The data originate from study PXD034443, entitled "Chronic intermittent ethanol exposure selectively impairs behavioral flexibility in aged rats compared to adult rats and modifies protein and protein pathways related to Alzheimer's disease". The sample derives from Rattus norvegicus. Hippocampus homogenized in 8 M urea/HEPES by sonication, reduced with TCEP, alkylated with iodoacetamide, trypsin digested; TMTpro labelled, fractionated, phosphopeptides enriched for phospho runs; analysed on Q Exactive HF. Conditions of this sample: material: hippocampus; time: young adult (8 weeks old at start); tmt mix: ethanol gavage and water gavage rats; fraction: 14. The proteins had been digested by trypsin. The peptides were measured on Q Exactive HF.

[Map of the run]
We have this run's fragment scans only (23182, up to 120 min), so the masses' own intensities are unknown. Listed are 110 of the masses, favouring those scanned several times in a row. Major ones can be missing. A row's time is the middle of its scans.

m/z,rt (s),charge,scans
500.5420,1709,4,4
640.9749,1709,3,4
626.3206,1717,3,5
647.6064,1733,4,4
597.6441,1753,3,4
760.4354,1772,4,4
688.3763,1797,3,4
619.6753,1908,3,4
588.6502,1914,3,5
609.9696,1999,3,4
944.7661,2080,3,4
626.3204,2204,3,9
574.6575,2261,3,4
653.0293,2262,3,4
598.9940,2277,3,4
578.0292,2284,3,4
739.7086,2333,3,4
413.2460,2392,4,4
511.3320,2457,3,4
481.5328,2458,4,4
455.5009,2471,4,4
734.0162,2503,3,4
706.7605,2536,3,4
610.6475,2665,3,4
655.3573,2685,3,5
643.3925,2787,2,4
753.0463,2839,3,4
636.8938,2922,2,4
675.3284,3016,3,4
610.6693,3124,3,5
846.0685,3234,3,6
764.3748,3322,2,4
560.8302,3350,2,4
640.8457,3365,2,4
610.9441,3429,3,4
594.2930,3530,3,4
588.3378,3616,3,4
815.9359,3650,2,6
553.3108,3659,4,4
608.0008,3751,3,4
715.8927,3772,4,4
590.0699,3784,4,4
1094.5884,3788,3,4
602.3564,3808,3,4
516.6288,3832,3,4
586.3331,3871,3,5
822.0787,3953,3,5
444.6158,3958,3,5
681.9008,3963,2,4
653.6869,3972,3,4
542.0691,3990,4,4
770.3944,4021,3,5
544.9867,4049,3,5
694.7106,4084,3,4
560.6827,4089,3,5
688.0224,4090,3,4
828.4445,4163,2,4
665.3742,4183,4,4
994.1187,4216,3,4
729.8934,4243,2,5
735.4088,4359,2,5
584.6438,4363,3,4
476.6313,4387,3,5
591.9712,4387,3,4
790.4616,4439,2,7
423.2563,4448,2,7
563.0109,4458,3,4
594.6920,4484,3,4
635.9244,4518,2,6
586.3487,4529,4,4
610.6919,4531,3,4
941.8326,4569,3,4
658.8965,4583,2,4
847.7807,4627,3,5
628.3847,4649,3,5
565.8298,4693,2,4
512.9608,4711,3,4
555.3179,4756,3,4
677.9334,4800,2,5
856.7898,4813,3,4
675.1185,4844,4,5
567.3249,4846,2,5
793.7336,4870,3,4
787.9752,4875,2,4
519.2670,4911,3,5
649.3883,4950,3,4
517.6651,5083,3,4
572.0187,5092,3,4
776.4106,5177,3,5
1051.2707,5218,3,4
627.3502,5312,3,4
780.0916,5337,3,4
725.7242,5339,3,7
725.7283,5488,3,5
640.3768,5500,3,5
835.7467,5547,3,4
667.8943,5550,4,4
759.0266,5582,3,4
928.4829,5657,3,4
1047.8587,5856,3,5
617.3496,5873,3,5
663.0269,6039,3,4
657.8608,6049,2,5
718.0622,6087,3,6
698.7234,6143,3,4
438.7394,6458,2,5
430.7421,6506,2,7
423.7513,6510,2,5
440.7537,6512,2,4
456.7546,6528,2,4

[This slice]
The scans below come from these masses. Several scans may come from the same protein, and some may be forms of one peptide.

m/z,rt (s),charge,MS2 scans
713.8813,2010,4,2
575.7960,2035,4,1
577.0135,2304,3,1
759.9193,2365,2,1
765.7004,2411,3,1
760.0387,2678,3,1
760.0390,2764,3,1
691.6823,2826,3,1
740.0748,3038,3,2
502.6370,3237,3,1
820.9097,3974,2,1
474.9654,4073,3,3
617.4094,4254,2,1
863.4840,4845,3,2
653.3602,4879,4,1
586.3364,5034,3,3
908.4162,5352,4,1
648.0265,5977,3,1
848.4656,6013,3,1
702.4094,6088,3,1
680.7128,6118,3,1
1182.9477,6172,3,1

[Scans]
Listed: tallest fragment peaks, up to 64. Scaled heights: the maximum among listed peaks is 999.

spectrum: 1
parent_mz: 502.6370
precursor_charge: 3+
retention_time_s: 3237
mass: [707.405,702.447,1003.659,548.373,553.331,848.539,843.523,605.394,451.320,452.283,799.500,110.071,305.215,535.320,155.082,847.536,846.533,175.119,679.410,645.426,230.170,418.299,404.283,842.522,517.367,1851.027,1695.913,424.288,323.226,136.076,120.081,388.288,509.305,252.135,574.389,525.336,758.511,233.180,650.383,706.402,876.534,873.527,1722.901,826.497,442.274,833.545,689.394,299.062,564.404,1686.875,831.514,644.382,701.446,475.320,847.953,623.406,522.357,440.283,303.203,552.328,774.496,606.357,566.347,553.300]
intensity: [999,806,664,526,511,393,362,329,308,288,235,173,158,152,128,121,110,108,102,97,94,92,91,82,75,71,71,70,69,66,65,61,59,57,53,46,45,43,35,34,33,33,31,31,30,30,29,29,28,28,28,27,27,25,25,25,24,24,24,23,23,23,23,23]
Top candidate: [+304.2071]-FTPGPPGPK[+304.2071] (confidence 99%)
Peaks accounted for:
mz,ion
707.405,b4
702.447,y4
548.373,y2
553.331,b2
605.394,y3
451.320,y1
452.283,b1
799.500,y5
305.215,tag ion
535.320,b2-H2O
155.082,internal PG
679.410,a4
424.288,a1
120.081,imm. F
252.135,internal PGP
525.336,a2
650.383,b3
689.394,b4-H2O
303.203,y3^2

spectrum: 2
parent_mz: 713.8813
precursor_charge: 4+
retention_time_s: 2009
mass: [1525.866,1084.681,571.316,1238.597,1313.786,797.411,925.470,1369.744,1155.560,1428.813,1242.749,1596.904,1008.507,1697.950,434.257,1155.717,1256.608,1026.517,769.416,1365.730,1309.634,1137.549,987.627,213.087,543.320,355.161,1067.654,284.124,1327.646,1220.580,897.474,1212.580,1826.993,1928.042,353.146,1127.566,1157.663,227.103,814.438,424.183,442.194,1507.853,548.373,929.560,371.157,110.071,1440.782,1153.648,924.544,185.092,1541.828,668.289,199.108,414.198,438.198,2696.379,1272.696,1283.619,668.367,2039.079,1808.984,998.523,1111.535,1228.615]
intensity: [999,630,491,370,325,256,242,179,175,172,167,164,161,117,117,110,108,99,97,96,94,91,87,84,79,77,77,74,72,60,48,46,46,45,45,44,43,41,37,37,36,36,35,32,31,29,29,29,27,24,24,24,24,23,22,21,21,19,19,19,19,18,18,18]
Top candidate: [+304.2071]-EHPEQTETAPDASAPPSVRPK[+304.2071] (confidence 99%)
Peaks accounted for:
mz,ion
1525.866,y12
1084.681,y7
571.316,b2
1238.597,b8-H2O
1313.786,y10
797.411,b4
925.470,b5
1155.560,b7
1428.813,y11
1242.749,y9
1596.904,y13
1008.507,b6-H2O
1697.950,y14
434.257,b1
1155.717,y8
1256.608,b8
1026.517,b6
769.416,a4
1309.634,b9-H2O
1137.549,b7-H2O
987.627,y6
213.087,internal PD
543.320,a2
355.161,internal PEQ
1067.654,y7-NH3
284.124,internal APD
1327.646,b9
897.474,a5
1826.993,y15
1928.042,y16
1127.566,a7
227.103,internal PE
442.194,internal PDASA
1507.853,y12-H2O
548.373,y2
371.157,internal PDAS
110.071,imm. H
185.092,internal PS
199.108,internal PE-CO
668.367,b3
2039.079,y17-NH3
1808.984,y15-H2O
998.523,a6
1228.615,a8

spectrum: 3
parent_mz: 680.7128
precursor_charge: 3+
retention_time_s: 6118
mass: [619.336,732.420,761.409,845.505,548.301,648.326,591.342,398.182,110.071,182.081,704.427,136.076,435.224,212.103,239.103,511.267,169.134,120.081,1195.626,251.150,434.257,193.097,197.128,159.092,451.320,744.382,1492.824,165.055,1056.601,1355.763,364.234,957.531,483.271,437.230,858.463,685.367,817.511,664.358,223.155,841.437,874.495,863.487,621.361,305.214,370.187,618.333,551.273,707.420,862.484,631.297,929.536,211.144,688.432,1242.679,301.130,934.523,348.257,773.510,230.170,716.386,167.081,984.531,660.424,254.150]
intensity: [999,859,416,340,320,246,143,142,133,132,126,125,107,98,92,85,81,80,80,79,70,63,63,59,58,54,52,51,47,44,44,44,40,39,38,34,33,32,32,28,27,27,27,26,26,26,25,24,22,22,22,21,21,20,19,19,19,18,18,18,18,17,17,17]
Top candidate: [+304.2071]-ENALLPNWLHLPVGY (confidence 99%)
Peaks accounted for:
mz,ion
619.336,b3
732.420,b4
761.409,internal PNWLHL
845.505,b5
548.301,b2
648.326,internal PNWLH
591.342,a3
398.182,internal PNW
110.071,imm. H
182.081,y1
704.427,a4
136.076,imm. Y
435.224,y4
212.103,internal PN
239.103,y2
511.267,internal LPNW
169.134,internal PV-CO
1195.626,y10
251.150,internal LH
434.257,b1
197.128,internal PV
159.092,imm. W
1492.824,b10
1056.601,b7
1355.763,b9
364.234,internal LHL
437.230,internal WLH
685.367,y6
817.511,a5
223.155,internal LH-CO
305.214,tag ion
551.273,internal NWLH
211.144,internal LP
1242.679,b8
301.130,internal NW
984.531,y8
254.150,internal PVG

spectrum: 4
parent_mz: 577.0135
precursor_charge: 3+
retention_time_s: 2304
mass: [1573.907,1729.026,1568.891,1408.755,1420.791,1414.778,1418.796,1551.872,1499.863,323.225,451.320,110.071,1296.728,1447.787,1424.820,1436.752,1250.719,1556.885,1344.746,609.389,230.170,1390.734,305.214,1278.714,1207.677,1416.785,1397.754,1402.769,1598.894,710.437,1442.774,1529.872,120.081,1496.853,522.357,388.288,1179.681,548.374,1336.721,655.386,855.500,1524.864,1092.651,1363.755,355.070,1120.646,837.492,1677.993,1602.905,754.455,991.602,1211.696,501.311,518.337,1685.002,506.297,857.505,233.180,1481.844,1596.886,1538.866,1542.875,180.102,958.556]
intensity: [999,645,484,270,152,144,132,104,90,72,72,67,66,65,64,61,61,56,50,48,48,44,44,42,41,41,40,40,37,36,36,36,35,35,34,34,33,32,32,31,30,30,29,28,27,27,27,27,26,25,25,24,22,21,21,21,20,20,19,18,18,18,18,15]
Top candidate: [+304.2071]-GRPGVTFTSAK[+304.2071] (confidence 90%)
Peaks accounted for:
mz,ion
1729.026,p
451.320,y1
1250.719,a10
609.389,y3
305.214,tag ion
1278.714,b10
1207.677,b9
710.437,y4
120.081,imm. F
522.357,y2
1179.681,a9
655.386,b4-NH3
855.500,b6-NH3
1092.651,a8
1120.646,b8
754.455,b5-NH3
1211.696,y9
501.311,b2-NH3
518.337,b2
857.505,y5
958.556,y6

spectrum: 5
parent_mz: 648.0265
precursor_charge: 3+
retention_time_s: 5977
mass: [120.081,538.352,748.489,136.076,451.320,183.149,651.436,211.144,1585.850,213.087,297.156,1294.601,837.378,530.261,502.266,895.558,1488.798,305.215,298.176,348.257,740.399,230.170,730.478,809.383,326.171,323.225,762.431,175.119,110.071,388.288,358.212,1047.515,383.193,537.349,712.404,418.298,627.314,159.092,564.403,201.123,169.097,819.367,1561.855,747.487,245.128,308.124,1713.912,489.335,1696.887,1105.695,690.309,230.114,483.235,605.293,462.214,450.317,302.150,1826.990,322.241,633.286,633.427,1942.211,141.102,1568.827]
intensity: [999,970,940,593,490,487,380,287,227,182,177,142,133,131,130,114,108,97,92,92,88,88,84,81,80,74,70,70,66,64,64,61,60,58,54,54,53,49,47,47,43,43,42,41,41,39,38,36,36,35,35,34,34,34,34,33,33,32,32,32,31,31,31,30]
Top candidate: SGYPDIGFPLFPLSK[+304.2071] (confidence 99%)
Peaks accounted for:
mz,ion
120.081,imm. F
538.352,y2
748.489,y4
136.076,imm. Y
451.320,y1
183.149,internal PL-CO
651.436,y3
211.144,internal PL
213.087,internal PD
837.378,b8
530.261,internal PDIGF
895.558,y5
305.215,tag ion
298.176,internal PLS
730.478,y4-H2O
809.383,a8
326.171,internal PDI
358.212,internal FPL
1047.515,b10
383.193,internal PDIG
627.314,internal PDIGFP
201.123,internal LS
819.367,b8-H2O
245.128,internal FP
308.124,b3
1105.695,y7
690.309,b7
605.293,a6
302.150,internal GFP
633.286,b6
633.427,y3-H2O

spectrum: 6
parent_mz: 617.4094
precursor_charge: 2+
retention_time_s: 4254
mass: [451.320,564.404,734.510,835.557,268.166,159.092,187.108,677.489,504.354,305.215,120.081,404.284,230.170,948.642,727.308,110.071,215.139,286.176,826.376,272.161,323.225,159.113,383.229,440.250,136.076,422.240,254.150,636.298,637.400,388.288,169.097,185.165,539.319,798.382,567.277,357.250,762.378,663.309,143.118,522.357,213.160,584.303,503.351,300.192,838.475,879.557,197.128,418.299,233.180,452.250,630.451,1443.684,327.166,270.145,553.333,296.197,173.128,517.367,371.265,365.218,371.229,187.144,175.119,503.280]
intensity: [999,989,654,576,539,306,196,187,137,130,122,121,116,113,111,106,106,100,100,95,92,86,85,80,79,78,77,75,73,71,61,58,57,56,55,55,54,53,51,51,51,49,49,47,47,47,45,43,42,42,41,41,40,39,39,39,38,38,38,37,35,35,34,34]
Top candidate: VSVLTGIIK[+304.2071] (confidence 99%)
Peaks accounted for:
mz,ion
451.320,y1
564.404,y2
734.510,y4
835.557,y5
268.166,b3-H2O
187.108,b2
677.489,y3
305.215,tag ion
948.642,y6
215.139,internal LT
286.176,b3
272.161,internal LTG
159.113,a2
254.150,internal LTG-H2O
169.097,b2-H2O
185.165,internal VL-CO
539.319,b6-H2O
213.160,internal VL
300.192,internal SVL
197.128,internal LT-H2O
371.229,internal VLTG
187.144,internal LT-CO

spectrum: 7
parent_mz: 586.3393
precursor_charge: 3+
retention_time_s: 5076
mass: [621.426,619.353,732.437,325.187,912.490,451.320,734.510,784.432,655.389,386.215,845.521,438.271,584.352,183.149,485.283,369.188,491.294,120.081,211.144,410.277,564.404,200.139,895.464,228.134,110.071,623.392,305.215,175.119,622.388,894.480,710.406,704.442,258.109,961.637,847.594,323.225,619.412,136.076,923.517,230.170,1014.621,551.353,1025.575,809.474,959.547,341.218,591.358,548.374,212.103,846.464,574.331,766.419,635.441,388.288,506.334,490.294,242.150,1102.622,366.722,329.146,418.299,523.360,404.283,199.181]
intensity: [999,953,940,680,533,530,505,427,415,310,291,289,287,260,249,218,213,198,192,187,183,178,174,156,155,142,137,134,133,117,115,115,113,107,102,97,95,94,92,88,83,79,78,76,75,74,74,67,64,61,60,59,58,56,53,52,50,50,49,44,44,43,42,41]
Top candidate: [+304.2071]-WQLIQEAVVPNR (confidence 99%)
Peaks accounted for:
mz,ion
619.353,b2
732.437,b3
912.490,y8
784.432,y7
655.389,y6
386.215,y3
845.521,b4
584.352,y5
485.283,y4
369.188,y3-NH3
491.294,b1
895.464,y8-NH3
305.215,tag ion
175.119,y1
894.480,y8-H2O
704.442,a3
258.109,internal QE
1025.575,y9
591.358,a2
212.103,internal PN
766.419,y7-H2O
242.150,internal QL
1102.622,b6
329.146,internal QEA

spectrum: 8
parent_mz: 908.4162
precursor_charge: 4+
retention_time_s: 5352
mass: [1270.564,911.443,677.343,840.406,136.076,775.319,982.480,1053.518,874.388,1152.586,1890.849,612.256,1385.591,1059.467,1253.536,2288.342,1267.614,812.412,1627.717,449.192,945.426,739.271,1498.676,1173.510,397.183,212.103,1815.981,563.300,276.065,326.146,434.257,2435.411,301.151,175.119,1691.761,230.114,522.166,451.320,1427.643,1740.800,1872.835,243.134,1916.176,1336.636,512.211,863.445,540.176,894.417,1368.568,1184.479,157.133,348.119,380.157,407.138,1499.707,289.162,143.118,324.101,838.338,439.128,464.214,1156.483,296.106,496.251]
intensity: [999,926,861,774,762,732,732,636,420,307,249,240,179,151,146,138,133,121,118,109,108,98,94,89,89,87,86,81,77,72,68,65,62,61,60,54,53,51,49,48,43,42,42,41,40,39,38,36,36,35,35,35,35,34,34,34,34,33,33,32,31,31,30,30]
Top candidate: [+304.2071]-EENYAAAVDC[+57.0215]YTQAIELDPNNAVYYC[+57.0215]NR (confidence 99%)
Peaks accounted for:
mz,ion
1270.564,y10
911.443,b5
677.343,b3
840.406,b4
136.076,imm. Y
775.319,y5
982.480,b6
1053.518,b7
874.388,y6
1152.586,b8
1890.849,b14
612.256,y4
1385.591,y11
1059.467,y8
1253.536,y10-NH3
1267.614,b9
812.412,a4
1627.717,y13
449.192,y3
945.426,y7
1498.676,y12
1173.510,y9
397.183,internal PNNA
212.103,internal PN
563.300,b2
276.065,internal DC[+57.0215]
326.146,internal PNN
434.257,b1
301.151,internal TQA
175.119,y1
1691.761,b12
230.114,internal TQ
1427.643,b10
1740.800,y14
1872.835,b14-H2O
243.134,internal IE
540.176,internal DC[+57.0215]YT
894.417,b5-NH3
1368.568,y11-NH3
289.162,y2
324.101,internal C[+57.0215]Y
439.128,internal DC[+57.0215]Y
464.214,internal YTQA
1156.483,y9-NH3
296.106,internal C[+57.0215]Y-CO
496.251,internal PNNAV

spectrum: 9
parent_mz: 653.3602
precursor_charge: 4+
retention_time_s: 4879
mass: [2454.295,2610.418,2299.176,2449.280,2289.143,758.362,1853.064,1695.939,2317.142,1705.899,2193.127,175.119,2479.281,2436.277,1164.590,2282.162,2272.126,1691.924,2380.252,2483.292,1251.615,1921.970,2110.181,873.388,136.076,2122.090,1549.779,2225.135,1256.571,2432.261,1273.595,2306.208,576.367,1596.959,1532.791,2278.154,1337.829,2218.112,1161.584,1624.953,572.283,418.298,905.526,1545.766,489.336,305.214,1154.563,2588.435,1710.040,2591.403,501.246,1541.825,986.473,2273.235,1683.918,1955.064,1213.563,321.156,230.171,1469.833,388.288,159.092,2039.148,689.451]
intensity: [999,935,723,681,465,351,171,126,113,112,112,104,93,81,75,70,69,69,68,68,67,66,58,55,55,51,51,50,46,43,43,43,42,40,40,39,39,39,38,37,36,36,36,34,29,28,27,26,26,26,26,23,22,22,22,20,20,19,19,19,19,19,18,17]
Top candidate: no confident match

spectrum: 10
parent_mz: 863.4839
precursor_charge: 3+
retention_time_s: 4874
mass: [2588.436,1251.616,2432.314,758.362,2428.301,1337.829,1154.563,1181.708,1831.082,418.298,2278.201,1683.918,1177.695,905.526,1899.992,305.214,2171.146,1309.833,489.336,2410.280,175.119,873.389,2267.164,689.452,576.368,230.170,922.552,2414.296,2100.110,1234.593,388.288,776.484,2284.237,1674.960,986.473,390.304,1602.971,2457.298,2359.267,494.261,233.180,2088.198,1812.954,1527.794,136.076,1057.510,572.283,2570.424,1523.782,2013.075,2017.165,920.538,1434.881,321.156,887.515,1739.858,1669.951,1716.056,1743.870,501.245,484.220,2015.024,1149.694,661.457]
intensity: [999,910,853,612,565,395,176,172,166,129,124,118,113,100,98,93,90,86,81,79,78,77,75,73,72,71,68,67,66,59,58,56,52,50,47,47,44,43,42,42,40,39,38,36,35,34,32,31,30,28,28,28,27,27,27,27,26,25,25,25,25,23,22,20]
Top candidate: [+304.2071]-LASLSEK[+304.2071]PPAIDWAYYR (confidence 99%)
Peaks accounted for:
mz,ion
2588.436,p
1251.616,y10
758.362,y5
1337.829,b7
1154.563,y9
1831.082,b12
418.298,b1
1683.918,y11
905.526,b6
1899.992,y13
305.214,tag ion
2171.146,y16
1309.833,a7
489.336,b2
175.119,y1
873.389,y6
689.452,b4
576.368,b3
2100.110,y15
1234.593,y10-NH3
776.484,b5
986.473,y7
390.304,a1
1602.971,b10
494.261,internal PPAID
2088.198,b14
1812.954,y12
136.076,imm. Y
1057.510,y8
572.283,y4
2013.075,y14
2017.165,b13
1434.881,b8
321.156,y2-NH3
887.515,b6-H2O
1716.056,b11
501.245,y3
484.220,y3-NH3
661.457,a4

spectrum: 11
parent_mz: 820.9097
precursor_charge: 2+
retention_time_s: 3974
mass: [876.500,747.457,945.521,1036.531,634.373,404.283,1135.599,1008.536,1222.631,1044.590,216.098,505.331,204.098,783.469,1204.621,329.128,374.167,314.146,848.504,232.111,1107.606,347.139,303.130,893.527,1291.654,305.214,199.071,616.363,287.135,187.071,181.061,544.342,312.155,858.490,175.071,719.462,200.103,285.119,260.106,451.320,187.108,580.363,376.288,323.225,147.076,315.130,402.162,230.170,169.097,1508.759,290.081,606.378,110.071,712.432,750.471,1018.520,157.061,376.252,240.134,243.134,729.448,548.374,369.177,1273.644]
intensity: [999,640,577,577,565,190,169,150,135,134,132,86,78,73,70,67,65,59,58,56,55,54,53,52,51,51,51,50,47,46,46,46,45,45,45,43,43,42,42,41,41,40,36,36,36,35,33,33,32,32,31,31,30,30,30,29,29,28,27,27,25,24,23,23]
Top candidate: [+304.2071]-VTELEC[+57.0215]VSSQAN (confidence 99%)
Peaks accounted for:
mz,ion
876.500,b5
747.457,b4
1036.531,b6
634.373,b3
404.283,b1
1135.599,b7
1008.536,a6
1222.631,b8
216.098,internal SQ
505.331,b2
204.098,y2
1204.621,b8-H2O
329.128,internal C[+57.0215]VS-H2O
374.167,internal SSQA
314.146,y3-H2O
848.504,a5
232.111,internal C[+57.0215]V-CO
1107.606,a7
347.139,internal C[+57.0215]VS
303.130,internal SSQ
1291.654,b9-H2O
305.214,tag ion
616.363,b3-H2O
287.135,internal SQA
187.071,y2-NH3
858.490,b5-H2O
175.071,internal SS
719.462,a4
200.103,internal QA
285.119,internal SSQ-H2O
260.106,internal C[+57.0215]V
187.108,internal VS
376.288,a1
147.076,internal SS-CO
315.130,y3-NH3
402.162,y4-NH3
169.097,internal VS-H2O
1508.759,b11
290.081,internal EC[+57.0215]
606.378,a3
1018.520,b6-H2O
157.061,internal SS-H2O
243.134,internal EL
729.448,b4-H2O

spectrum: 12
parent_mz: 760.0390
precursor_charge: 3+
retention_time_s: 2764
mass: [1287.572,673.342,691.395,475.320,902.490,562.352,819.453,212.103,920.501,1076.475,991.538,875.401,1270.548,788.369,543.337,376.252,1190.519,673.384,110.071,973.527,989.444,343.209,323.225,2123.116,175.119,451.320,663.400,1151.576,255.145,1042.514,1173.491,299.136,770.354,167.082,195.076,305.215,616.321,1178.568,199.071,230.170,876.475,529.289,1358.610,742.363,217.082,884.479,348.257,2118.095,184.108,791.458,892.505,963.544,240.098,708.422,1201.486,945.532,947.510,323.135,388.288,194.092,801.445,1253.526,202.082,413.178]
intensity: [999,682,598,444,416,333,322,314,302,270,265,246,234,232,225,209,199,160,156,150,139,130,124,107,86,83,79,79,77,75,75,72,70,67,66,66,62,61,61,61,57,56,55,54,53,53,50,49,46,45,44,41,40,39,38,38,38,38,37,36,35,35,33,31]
Top candidate: [+304.2071]-AVSEQTAPNSNSN[+0.9840]GSWAPR (confidence 99%)
Peaks accounted for:
mz,ion
1287.572,y12
673.342,y6
691.395,b4
475.320,b2
902.490,b6-H2O
562.352,b3
819.453,b5
212.103,internal PN
920.501,b6
1076.475,y10
991.538,b7
875.401,y8
1270.548,y12-NH3
788.369,y7
376.252,b1
1190.519,y11
673.384,b4-H2O
973.527,b7-H2O
989.444,y9
343.209,y3
175.119,y1
663.400,a4
255.145,y2-NH3
1173.491,y11-NH3
299.136,internal PNS
770.354,y7-H2O
305.215,tag ion
616.321,y5
199.071,internal SE-H2O
529.289,y4
1358.610,y13
217.082,internal SE
348.257,a1
184.108,internal PN-CO
791.458,a5
892.505,a6
963.544,a7
801.445,b5-H2O
202.082,internal NS
413.178,internal PNSN

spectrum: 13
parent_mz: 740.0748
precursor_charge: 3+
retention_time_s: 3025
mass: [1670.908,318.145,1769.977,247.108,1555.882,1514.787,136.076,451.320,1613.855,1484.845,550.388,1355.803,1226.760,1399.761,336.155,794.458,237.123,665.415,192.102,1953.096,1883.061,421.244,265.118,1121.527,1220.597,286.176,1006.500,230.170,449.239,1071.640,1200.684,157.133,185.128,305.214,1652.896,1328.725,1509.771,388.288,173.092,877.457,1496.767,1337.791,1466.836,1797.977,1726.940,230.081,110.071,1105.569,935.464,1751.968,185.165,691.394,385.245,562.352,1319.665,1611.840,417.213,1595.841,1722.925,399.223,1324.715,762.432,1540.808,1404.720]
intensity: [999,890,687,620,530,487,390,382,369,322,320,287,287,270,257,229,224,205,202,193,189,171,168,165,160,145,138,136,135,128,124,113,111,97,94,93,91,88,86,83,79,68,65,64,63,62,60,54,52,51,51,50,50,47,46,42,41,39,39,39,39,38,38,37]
Top candidate: YTALVDAEEK[+304.2071]EDVK[+304.2071] (confidence 99%)
Peaks accounted for:
mz,ion
1670.908,y9
318.145,b3-H2O
1769.977,y10
247.108,b2-H2O
1555.882,y8
136.076,imm. Y
451.320,y1
1484.845,y7
550.388,y2
1355.803,y6
1226.760,y5
336.155,b3
794.458,y4
237.123,a2
665.415,y3
1883.061,y11
421.244,a4
265.118,b2
286.176,internal TAL
449.239,b4
157.133,internal AL-CO
185.128,internal AL
305.214,tag ion
1652.896,y9-H2O
173.092,internal TA
1337.791,y6-H2O
1466.836,y7-H2O
1751.968,y10-H2O
691.394,internal EEK[+304.2071]
385.245,internal TALV
562.352,internal EK[+304.2071]
399.223,internal ALVD
762.432,internal AEEK[+304.2071]

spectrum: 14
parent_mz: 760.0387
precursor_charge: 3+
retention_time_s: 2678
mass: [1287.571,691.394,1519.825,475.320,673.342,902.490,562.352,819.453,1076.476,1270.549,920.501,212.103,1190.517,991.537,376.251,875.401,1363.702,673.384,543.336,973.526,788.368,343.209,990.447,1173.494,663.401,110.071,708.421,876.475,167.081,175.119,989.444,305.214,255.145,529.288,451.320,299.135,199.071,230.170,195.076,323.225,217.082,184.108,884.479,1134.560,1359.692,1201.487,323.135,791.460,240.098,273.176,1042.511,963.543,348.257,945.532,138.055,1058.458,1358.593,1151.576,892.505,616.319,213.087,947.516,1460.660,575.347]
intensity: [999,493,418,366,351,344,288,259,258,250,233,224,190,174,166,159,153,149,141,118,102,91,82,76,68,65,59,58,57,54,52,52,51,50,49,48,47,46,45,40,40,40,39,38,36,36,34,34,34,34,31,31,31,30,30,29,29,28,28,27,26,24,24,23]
The same precursor as scan 12. Recurring here: that scan's y5, y6, y7, y8, y9, y10, y11 and y12.
Top candidate: [+304.2071]-AVSEQTAPNSNSN[+0.9840]GSWAPR (confidence 99%)
Peaks accounted for:
mz,ion
1287.571,y12
691.394,b4
475.320,b2
673.342,y6
902.490,b6-H2O
562.352,b3
819.453,b5
1076.476,y10
1270.549,y12-NH3
920.501,b6
212.103,internal PN
1190.517,y11
991.537,b7
376.251,b1
875.401,y8
673.384,b4-H2O
973.526,b7-H2O
788.368,y7
343.209,y3
1173.494,y11-NH3
663.401,a4
175.119,y1
989.444,y9
305.214,tag ion
255.145,y2-NH3
529.288,y4
299.135,internal PNS
199.071,internal SE-H2O
217.082,internal SE
184.108,internal PN-CO
791.460,a5
963.543,a7
348.257,a1
1058.458,y10-H2O
892.505,a6
616.319,y5

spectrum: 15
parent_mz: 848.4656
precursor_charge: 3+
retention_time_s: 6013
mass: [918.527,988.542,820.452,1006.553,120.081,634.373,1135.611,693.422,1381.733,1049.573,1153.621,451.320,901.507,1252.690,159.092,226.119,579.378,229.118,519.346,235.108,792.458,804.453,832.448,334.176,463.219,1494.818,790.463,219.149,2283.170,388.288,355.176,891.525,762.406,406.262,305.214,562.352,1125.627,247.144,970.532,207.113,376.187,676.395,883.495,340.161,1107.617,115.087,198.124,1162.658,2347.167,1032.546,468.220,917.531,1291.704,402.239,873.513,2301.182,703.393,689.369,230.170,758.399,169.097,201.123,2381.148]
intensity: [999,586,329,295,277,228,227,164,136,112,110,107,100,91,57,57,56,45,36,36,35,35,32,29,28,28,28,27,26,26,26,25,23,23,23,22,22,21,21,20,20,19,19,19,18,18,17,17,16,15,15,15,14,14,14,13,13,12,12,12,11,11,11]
Top candidate: [+304.2071]-TIDWVSFVEIMPQNQK[+304.2071] (confidence 99%)
Peaks accounted for:
mz,ion
918.527,y5
988.542,b6-H2O
820.452,b4
1006.553,b6
120.081,imm. F
634.373,b3
1135.611,b7-H2O
693.422,y3
1381.733,b9
1049.573,y6
1153.621,b7
451.320,y1
901.507,b5-H2O
1252.690,b8
159.092,imm. W
226.119,internal PQ
579.378,y2
229.118,internal ID
519.346,b2
235.108,internal SF
792.458,a4
804.453,y4-NH3
334.176,internal VSF
463.219,internal SFVE
1494.818,b10
219.149,internal FV-CO
406.262,b1
305.214,tag ion
562.352,y2-NH3
1125.627,a7
247.144,internal FV
207.113,internal SF-CO
376.187,internal FVE
676.395,y3-NH3
340.161,internal PQN
198.124,internal PQ-CO
1162.658,y7
1032.546,y6-NH3
468.220,internal PQNQ
1291.704,y8
201.123,internal ID-CO

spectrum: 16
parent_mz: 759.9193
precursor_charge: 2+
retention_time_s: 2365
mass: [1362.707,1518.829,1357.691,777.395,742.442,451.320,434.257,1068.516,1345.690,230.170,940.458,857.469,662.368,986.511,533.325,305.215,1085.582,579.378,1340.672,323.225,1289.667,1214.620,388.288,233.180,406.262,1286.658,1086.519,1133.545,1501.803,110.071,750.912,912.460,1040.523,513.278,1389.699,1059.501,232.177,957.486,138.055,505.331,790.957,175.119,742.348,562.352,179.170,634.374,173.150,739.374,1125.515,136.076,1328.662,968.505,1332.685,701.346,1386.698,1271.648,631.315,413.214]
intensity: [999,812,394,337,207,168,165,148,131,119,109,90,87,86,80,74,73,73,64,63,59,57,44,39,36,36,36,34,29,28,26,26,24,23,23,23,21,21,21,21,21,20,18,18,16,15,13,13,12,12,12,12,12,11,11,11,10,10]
Top candidate: [+304.2071]-EVEDYQK[+304.2071] (confidence 99%)
Peaks accounted for:
mz,ion
1518.829,p
777.395,b4
742.442,y3
451.320,y1
434.257,b1
1068.516,b6
940.458,b5
857.469,y4
662.368,b3
986.511,y5
533.325,b2
305.215,tag ion
1085.582,y6
579.378,y2
406.262,a1
750.912,p-H2O^2
912.460,a5
1040.523,a6
505.331,a2
562.352,y2-NH3
634.374,a3
136.076,imm. Y
968.505,y5-H2O

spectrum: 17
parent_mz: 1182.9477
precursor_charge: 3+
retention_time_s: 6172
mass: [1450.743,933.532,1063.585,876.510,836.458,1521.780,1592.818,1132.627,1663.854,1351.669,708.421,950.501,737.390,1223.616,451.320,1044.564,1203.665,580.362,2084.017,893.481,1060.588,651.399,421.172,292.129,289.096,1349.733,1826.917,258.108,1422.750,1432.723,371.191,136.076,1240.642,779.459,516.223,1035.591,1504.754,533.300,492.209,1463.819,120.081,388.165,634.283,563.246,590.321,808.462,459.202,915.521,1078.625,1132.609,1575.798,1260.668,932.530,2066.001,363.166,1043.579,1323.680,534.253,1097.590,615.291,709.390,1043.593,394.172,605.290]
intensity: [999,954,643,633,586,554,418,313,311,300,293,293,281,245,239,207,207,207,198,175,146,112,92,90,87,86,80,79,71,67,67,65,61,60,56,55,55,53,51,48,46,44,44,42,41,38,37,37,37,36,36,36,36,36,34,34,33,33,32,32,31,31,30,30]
Top candidate: [+304.2071]-GGNGFVGGLC[+57.0215]QVAAAYQELFAAQGPAGAEK[+304.2071] (confidence 99%)
Peaks accounted for:
mz,ion
1450.743,b12
933.532,y7
1063.585,b9
876.510,y6
836.458,b6
1521.780,b13
1592.818,b14
1132.627,y9
1663.854,b15
1351.669,b11
708.421,y4
950.501,b8
737.390,b5
1223.616,b10
451.320,y1
1044.564,y8-NH3
1203.665,y10
580.362,y2
2084.017,b18
893.481,b7
651.399,y3
421.172,internal YQE
292.129,internal YQ
289.096,internal C[+57.0215]Q
1826.917,b16
258.108,internal QE
1422.750,a12
1432.723,b12-H2O
371.191,internal QEL
136.076,imm. Y
779.459,y5
1035.591,a9
1504.754,b13-NH3
533.300,b3
492.209,internal AYQE
1463.819,y12
120.081,imm. F
388.165,internal C[+57.0215]QV
590.321,b4
808.462,a6
459.202,internal GLC[+57.0215]Q
915.521,y7-H2O
1575.798,b14-NH3
2066.001,b18-H2O
363.166,internal AYQ
1043.579,y8-H2O
1323.680,a11
534.253,internal YQEL

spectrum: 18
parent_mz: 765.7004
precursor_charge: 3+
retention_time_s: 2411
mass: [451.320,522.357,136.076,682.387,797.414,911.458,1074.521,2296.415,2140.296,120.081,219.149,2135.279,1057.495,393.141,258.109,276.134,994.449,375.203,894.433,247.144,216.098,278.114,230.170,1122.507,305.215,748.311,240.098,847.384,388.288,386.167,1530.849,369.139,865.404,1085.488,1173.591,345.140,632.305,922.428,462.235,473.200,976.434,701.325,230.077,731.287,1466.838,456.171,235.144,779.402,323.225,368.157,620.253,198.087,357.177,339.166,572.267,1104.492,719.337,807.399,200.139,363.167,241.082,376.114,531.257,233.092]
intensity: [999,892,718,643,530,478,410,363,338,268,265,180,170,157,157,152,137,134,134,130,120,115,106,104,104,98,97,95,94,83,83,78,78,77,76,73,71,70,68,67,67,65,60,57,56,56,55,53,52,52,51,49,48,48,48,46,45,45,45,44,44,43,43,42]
Top candidate: VFQSSTSQEQVYNDC[+57.0215]AK[+304.2071] (confidence 99%)
Peaks accounted for:
mz,ion
451.320,y1
522.357,y2
136.076,imm. Y
682.387,y3
797.414,y4
911.458,y5
1074.521,y6
120.081,imm. F
219.149,a2
1057.495,y6-NH3
393.141,internal YND
258.109,internal QE
276.134,internal FQ
994.449,b9
375.203,b3
894.433,y5-NH3
247.144,b2
216.098,internal QS
278.114,internal YN
1122.507,b10
305.215,tag ion
240.098,internal QE-H2O
386.167,internal QEQ
865.404,b8
1173.591,y7
345.140,internal SQE
632.305,b6-H2O
462.235,b4
473.200,internal SQEQ
976.434,b9-H2O
230.077,internal ND
779.402,y4-H2O
368.157,internal QEQ-H2O
198.087,internal QS-H2O
357.177,internal EQV
339.166,internal EQV-H2O
1104.492,b10-H2O
719.337,b7-H2O
363.167,internal FQS
531.257,b5-H2O

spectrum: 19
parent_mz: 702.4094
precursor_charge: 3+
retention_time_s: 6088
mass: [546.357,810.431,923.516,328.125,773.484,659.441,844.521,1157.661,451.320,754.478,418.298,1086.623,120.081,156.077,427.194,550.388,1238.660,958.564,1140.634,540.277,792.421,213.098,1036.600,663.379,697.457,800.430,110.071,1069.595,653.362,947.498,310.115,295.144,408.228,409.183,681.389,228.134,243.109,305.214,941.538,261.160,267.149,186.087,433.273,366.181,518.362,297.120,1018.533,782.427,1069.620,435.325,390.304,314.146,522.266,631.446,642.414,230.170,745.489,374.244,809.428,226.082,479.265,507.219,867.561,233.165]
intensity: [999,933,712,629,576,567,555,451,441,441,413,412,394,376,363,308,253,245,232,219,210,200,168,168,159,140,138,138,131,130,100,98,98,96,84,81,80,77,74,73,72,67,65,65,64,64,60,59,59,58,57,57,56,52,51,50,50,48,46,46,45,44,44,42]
Top candidate: [+304.2071]-QFTELLSDIGFVK[+304.2071] (confidence 99%)
Peaks accounted for:
mz,ion
810.431,b4
923.516,b5
451.320,y1
754.478,y4
120.081,imm. F
550.388,y2
1238.660,b8
792.421,b4-H2O
1036.600,b6
663.379,b3-H2O
697.457,y3
681.389,b3
305.214,tag ion
433.273,b1
1069.620,y7
867.561,y5

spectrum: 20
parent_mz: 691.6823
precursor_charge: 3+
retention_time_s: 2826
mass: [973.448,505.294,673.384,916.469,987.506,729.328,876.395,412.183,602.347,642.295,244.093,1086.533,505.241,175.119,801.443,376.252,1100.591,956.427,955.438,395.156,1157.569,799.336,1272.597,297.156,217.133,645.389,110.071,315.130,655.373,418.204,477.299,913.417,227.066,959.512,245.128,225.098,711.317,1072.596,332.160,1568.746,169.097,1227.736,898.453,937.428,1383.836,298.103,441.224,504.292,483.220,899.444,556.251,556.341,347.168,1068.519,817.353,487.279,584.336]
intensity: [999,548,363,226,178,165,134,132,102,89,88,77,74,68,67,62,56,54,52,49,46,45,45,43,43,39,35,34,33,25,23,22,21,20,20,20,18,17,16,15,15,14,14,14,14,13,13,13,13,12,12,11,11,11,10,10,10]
Top candidate: [+304.2071]-AEPAQN[+0.9840]ALPFSHSAGDR (confidence 99%)
Peaks accounted for:
mz,ion
973.448,y9
505.294,b2
673.384,b4
916.469,b6
987.506,b7
729.328,y7
876.395,y8
412.183,internal PAQN[+0.9840]
602.347,b3
642.295,y6
244.093,internal QN[+0.9840]
1086.533,y10
505.241,y5
175.119,y1
801.443,b5
376.252,b1
1100.591,b8
956.427,y9-NH3
955.438,y9-H2O
1157.569,y11
1272.597,y12
297.156,internal PAQ
217.133,internal PF-CO
645.389,a4
110.071,imm. H
315.130,internal AQN[+0.9840]
655.373,b4-H2O
418.204,y4
477.299,a2
959.512,a7
245.128,internal PF
225.098,internal SH
711.317,y7-H2O
1072.596,a8
332.160,internal PFS
1568.746,y15
169.097,internal PA
898.453,b6-H2O
483.220,internal PAQN[+0.9840]A
899.444,b6-NH3
556.251,internal PFSHS
347.168,y3
1068.519,y10-H2O
487.279,b2-H2O
584.336,b3-H2O

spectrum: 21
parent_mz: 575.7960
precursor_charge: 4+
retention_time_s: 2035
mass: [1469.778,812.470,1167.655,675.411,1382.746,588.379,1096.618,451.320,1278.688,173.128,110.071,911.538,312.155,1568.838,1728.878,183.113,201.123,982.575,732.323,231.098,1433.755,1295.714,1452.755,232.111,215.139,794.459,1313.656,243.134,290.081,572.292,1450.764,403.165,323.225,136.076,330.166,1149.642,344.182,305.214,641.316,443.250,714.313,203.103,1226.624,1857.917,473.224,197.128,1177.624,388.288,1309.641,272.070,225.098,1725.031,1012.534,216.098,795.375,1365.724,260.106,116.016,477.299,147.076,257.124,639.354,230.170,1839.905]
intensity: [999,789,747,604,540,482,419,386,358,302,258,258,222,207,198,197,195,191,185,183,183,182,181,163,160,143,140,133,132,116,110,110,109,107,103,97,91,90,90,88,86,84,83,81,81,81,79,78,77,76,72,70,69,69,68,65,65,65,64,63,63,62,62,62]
Top candidate: VTELEC[+57.0215]VSSQANAVHSHK[+304.2071] (confidence 99%)
Peaks accounted for:
mz,ion
1469.778,y11
812.470,y4
1167.655,y8
675.411,y3
1382.746,y10
588.379,y2
1096.618,y7
451.320,y1
1278.688,y9-NH3
173.128,a2
110.071,imm. H
911.538,y5
312.155,b3-H2O
1568.838,y12
1728.878,y13
183.113,b2-H2O
201.123,b2
982.575,y6
732.323,b6
231.098,internal TE
1295.714,y9
1452.755,y11-NH3
232.111,internal C[+57.0215]V-CO
215.139,internal EL-CO
794.459,y4-H2O
243.134,internal EL
290.081,internal EC[+57.0215]
572.292,b5
403.165,internal LEC[+57.0215]
330.166,b3
1149.642,y8-H2O
344.182,internal TEL
305.214,tag ion
443.250,b4
714.313,b6-H2O
203.103,internal TE-CO
1857.917,y14
473.224,internal TELE
272.070,internal EC[+57.0215]-H2O
225.098,internal HS
216.098,internal SQ
1365.724,y10-NH3
260.106,internal C[+57.0215]V
257.124,internal ANA
639.354,y9-H2O^2
1839.905,y14-H2O

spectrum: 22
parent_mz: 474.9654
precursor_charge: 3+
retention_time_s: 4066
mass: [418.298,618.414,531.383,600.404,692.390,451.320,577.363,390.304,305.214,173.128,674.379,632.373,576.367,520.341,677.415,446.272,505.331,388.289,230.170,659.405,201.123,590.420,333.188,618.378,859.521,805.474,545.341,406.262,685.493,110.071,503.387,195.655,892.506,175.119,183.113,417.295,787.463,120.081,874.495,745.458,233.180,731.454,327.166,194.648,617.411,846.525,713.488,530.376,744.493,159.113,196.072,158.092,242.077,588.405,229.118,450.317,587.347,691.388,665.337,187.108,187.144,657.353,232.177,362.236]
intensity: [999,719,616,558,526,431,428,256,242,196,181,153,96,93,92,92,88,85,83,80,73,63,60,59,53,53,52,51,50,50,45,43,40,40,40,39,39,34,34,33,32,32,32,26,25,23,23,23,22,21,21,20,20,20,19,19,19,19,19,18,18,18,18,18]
Top candidate: [+304.2071]-IISLDGS[-18.0106]K[+304.2071] (confidence 90%)
Peaks accounted for:
mz,ion
418.298,b1
618.414,b3
531.383,b2
600.404,b3-H2O
692.390,y4
451.320,y1
577.363,y3
390.304,a1
305.214,tag ion
173.128,internal IS-CO
674.379,y4-H2O
520.341,y2
201.123,internal IS
590.420,a3
805.474,y5
503.387,a2
892.506,y6
183.113,internal IS-H2O
787.463,y5-H2O
874.495,y6-H2O
846.525,b5
713.488,b4-H2O
242.077,internal DGS[-18.0106]
229.118,internal LD

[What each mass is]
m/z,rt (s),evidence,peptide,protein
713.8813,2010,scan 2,[+304.2071]-EHPEQTETAPDASAPPSVRPK[+304.2071],Ube2o
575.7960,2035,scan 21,VTELEC[+57.0215]VSSQANAVHSHK[+304.2071],Homer1
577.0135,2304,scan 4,[+304.2071]-GRPGVTFTSAK[+304.2071],Ube2o
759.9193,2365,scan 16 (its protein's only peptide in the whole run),[+304.2071]-EVEDYQK[+304.2071],Mrps35 (rests on one peptide)
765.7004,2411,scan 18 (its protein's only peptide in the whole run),VFQSSTSQEQVYNDC[+57.0215]AK[+304.2071],Kif5b (rests on one peptide)
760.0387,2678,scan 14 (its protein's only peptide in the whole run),[+304.2071]-AVSEQTAPNSNSN[+0.9840]GSWAPR,Lmf2 (rests on one peptide)
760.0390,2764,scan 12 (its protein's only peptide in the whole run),[+304.2071]-AVSEQTAPNSNSN[+0.9840]GSWAPR,Lmf2 (rests on one peptide)
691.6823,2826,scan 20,[+304.2071]-AEPAQN[+0.9840]ALPFSHSAGDR,Homer1
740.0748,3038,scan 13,YTALVDAEEK[+304.2071]EDVK[+304.2071],Atp5pd
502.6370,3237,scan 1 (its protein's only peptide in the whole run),[+304.2071]-FTPGPPGPK[+304.2071],Smchd1 (rests on one peptide)
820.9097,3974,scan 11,[+304.2071]-VTELEC[+57.0215]VSSQAN,Homer1
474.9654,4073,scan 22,[+304.2071]-IISLDGS[-18.0106]K[+304.2071],Homer1
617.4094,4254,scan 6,VSVLTGIIK[+304.2071],Vps51
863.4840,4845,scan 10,[+304.2071]-LASLSEK[+304.2071]PPAIDWAYYR,Atp5pd
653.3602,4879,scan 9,unknown,-
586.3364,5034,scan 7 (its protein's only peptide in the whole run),[+304.2071]-WQLIQEAVVPNR,Sorcs1 (rests on one peptide)
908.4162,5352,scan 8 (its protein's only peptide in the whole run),[+304.2071]-EENYAAAVDC[+57.0215]YTQAIELDPNNAVYYC[+57.0215]NR,Sgtb (rests on one peptide)
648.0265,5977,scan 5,SGYPDIGFPLFPLSK[+304.2071],Ube2o
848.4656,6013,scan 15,[+304.2071]-TIDWVSFVEIMPQNQK[+304.2071],Atp5pd
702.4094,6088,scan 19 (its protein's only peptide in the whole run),[+304.2071]-QFTELLSDIGFVK[+304.2071],Dhx57 (rests on one peptide)
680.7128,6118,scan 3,[+304.2071]-ENALLPNWLHLPVGY,Fah
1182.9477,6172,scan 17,[+304.2071]-GGNGFVGGLC[+57.0215]QVAAAYQELFAAQGPAGAEK[+304.2071],Vps51

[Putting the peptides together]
- Scans 2, 4 and 5: 3 peptides of (E3-independent) E2 ubiquitin-conjugating enzyme (Ube2o, A0A8I6A0W6). These scans cover residues 915-925, 1214-1234 and 1248-1262 of its 1291 residues.
- Scans 6 and 17: 2 peptides of Vacuolar protein sorting-associated protein 51 homolog (Vps51, A6HZC7). These scans cover residues 307-336 and 697-705 of its 782 residues.
- Scans 10, 13 and 15: 3 peptides of ATP synthase peripheral stalk subunit d, mitochondrial (Atp5pd, P31399). These scans cover residues 10-25, 42-58 and 86-99 of its 161 residues.
- Scans 11, 20, 21 and 22: 4 peptides of Homer protein homolog 1 (Homer1, Q9Z214). These scans cover residues 47-54, 164-180 and 241-258 of its 366 residues.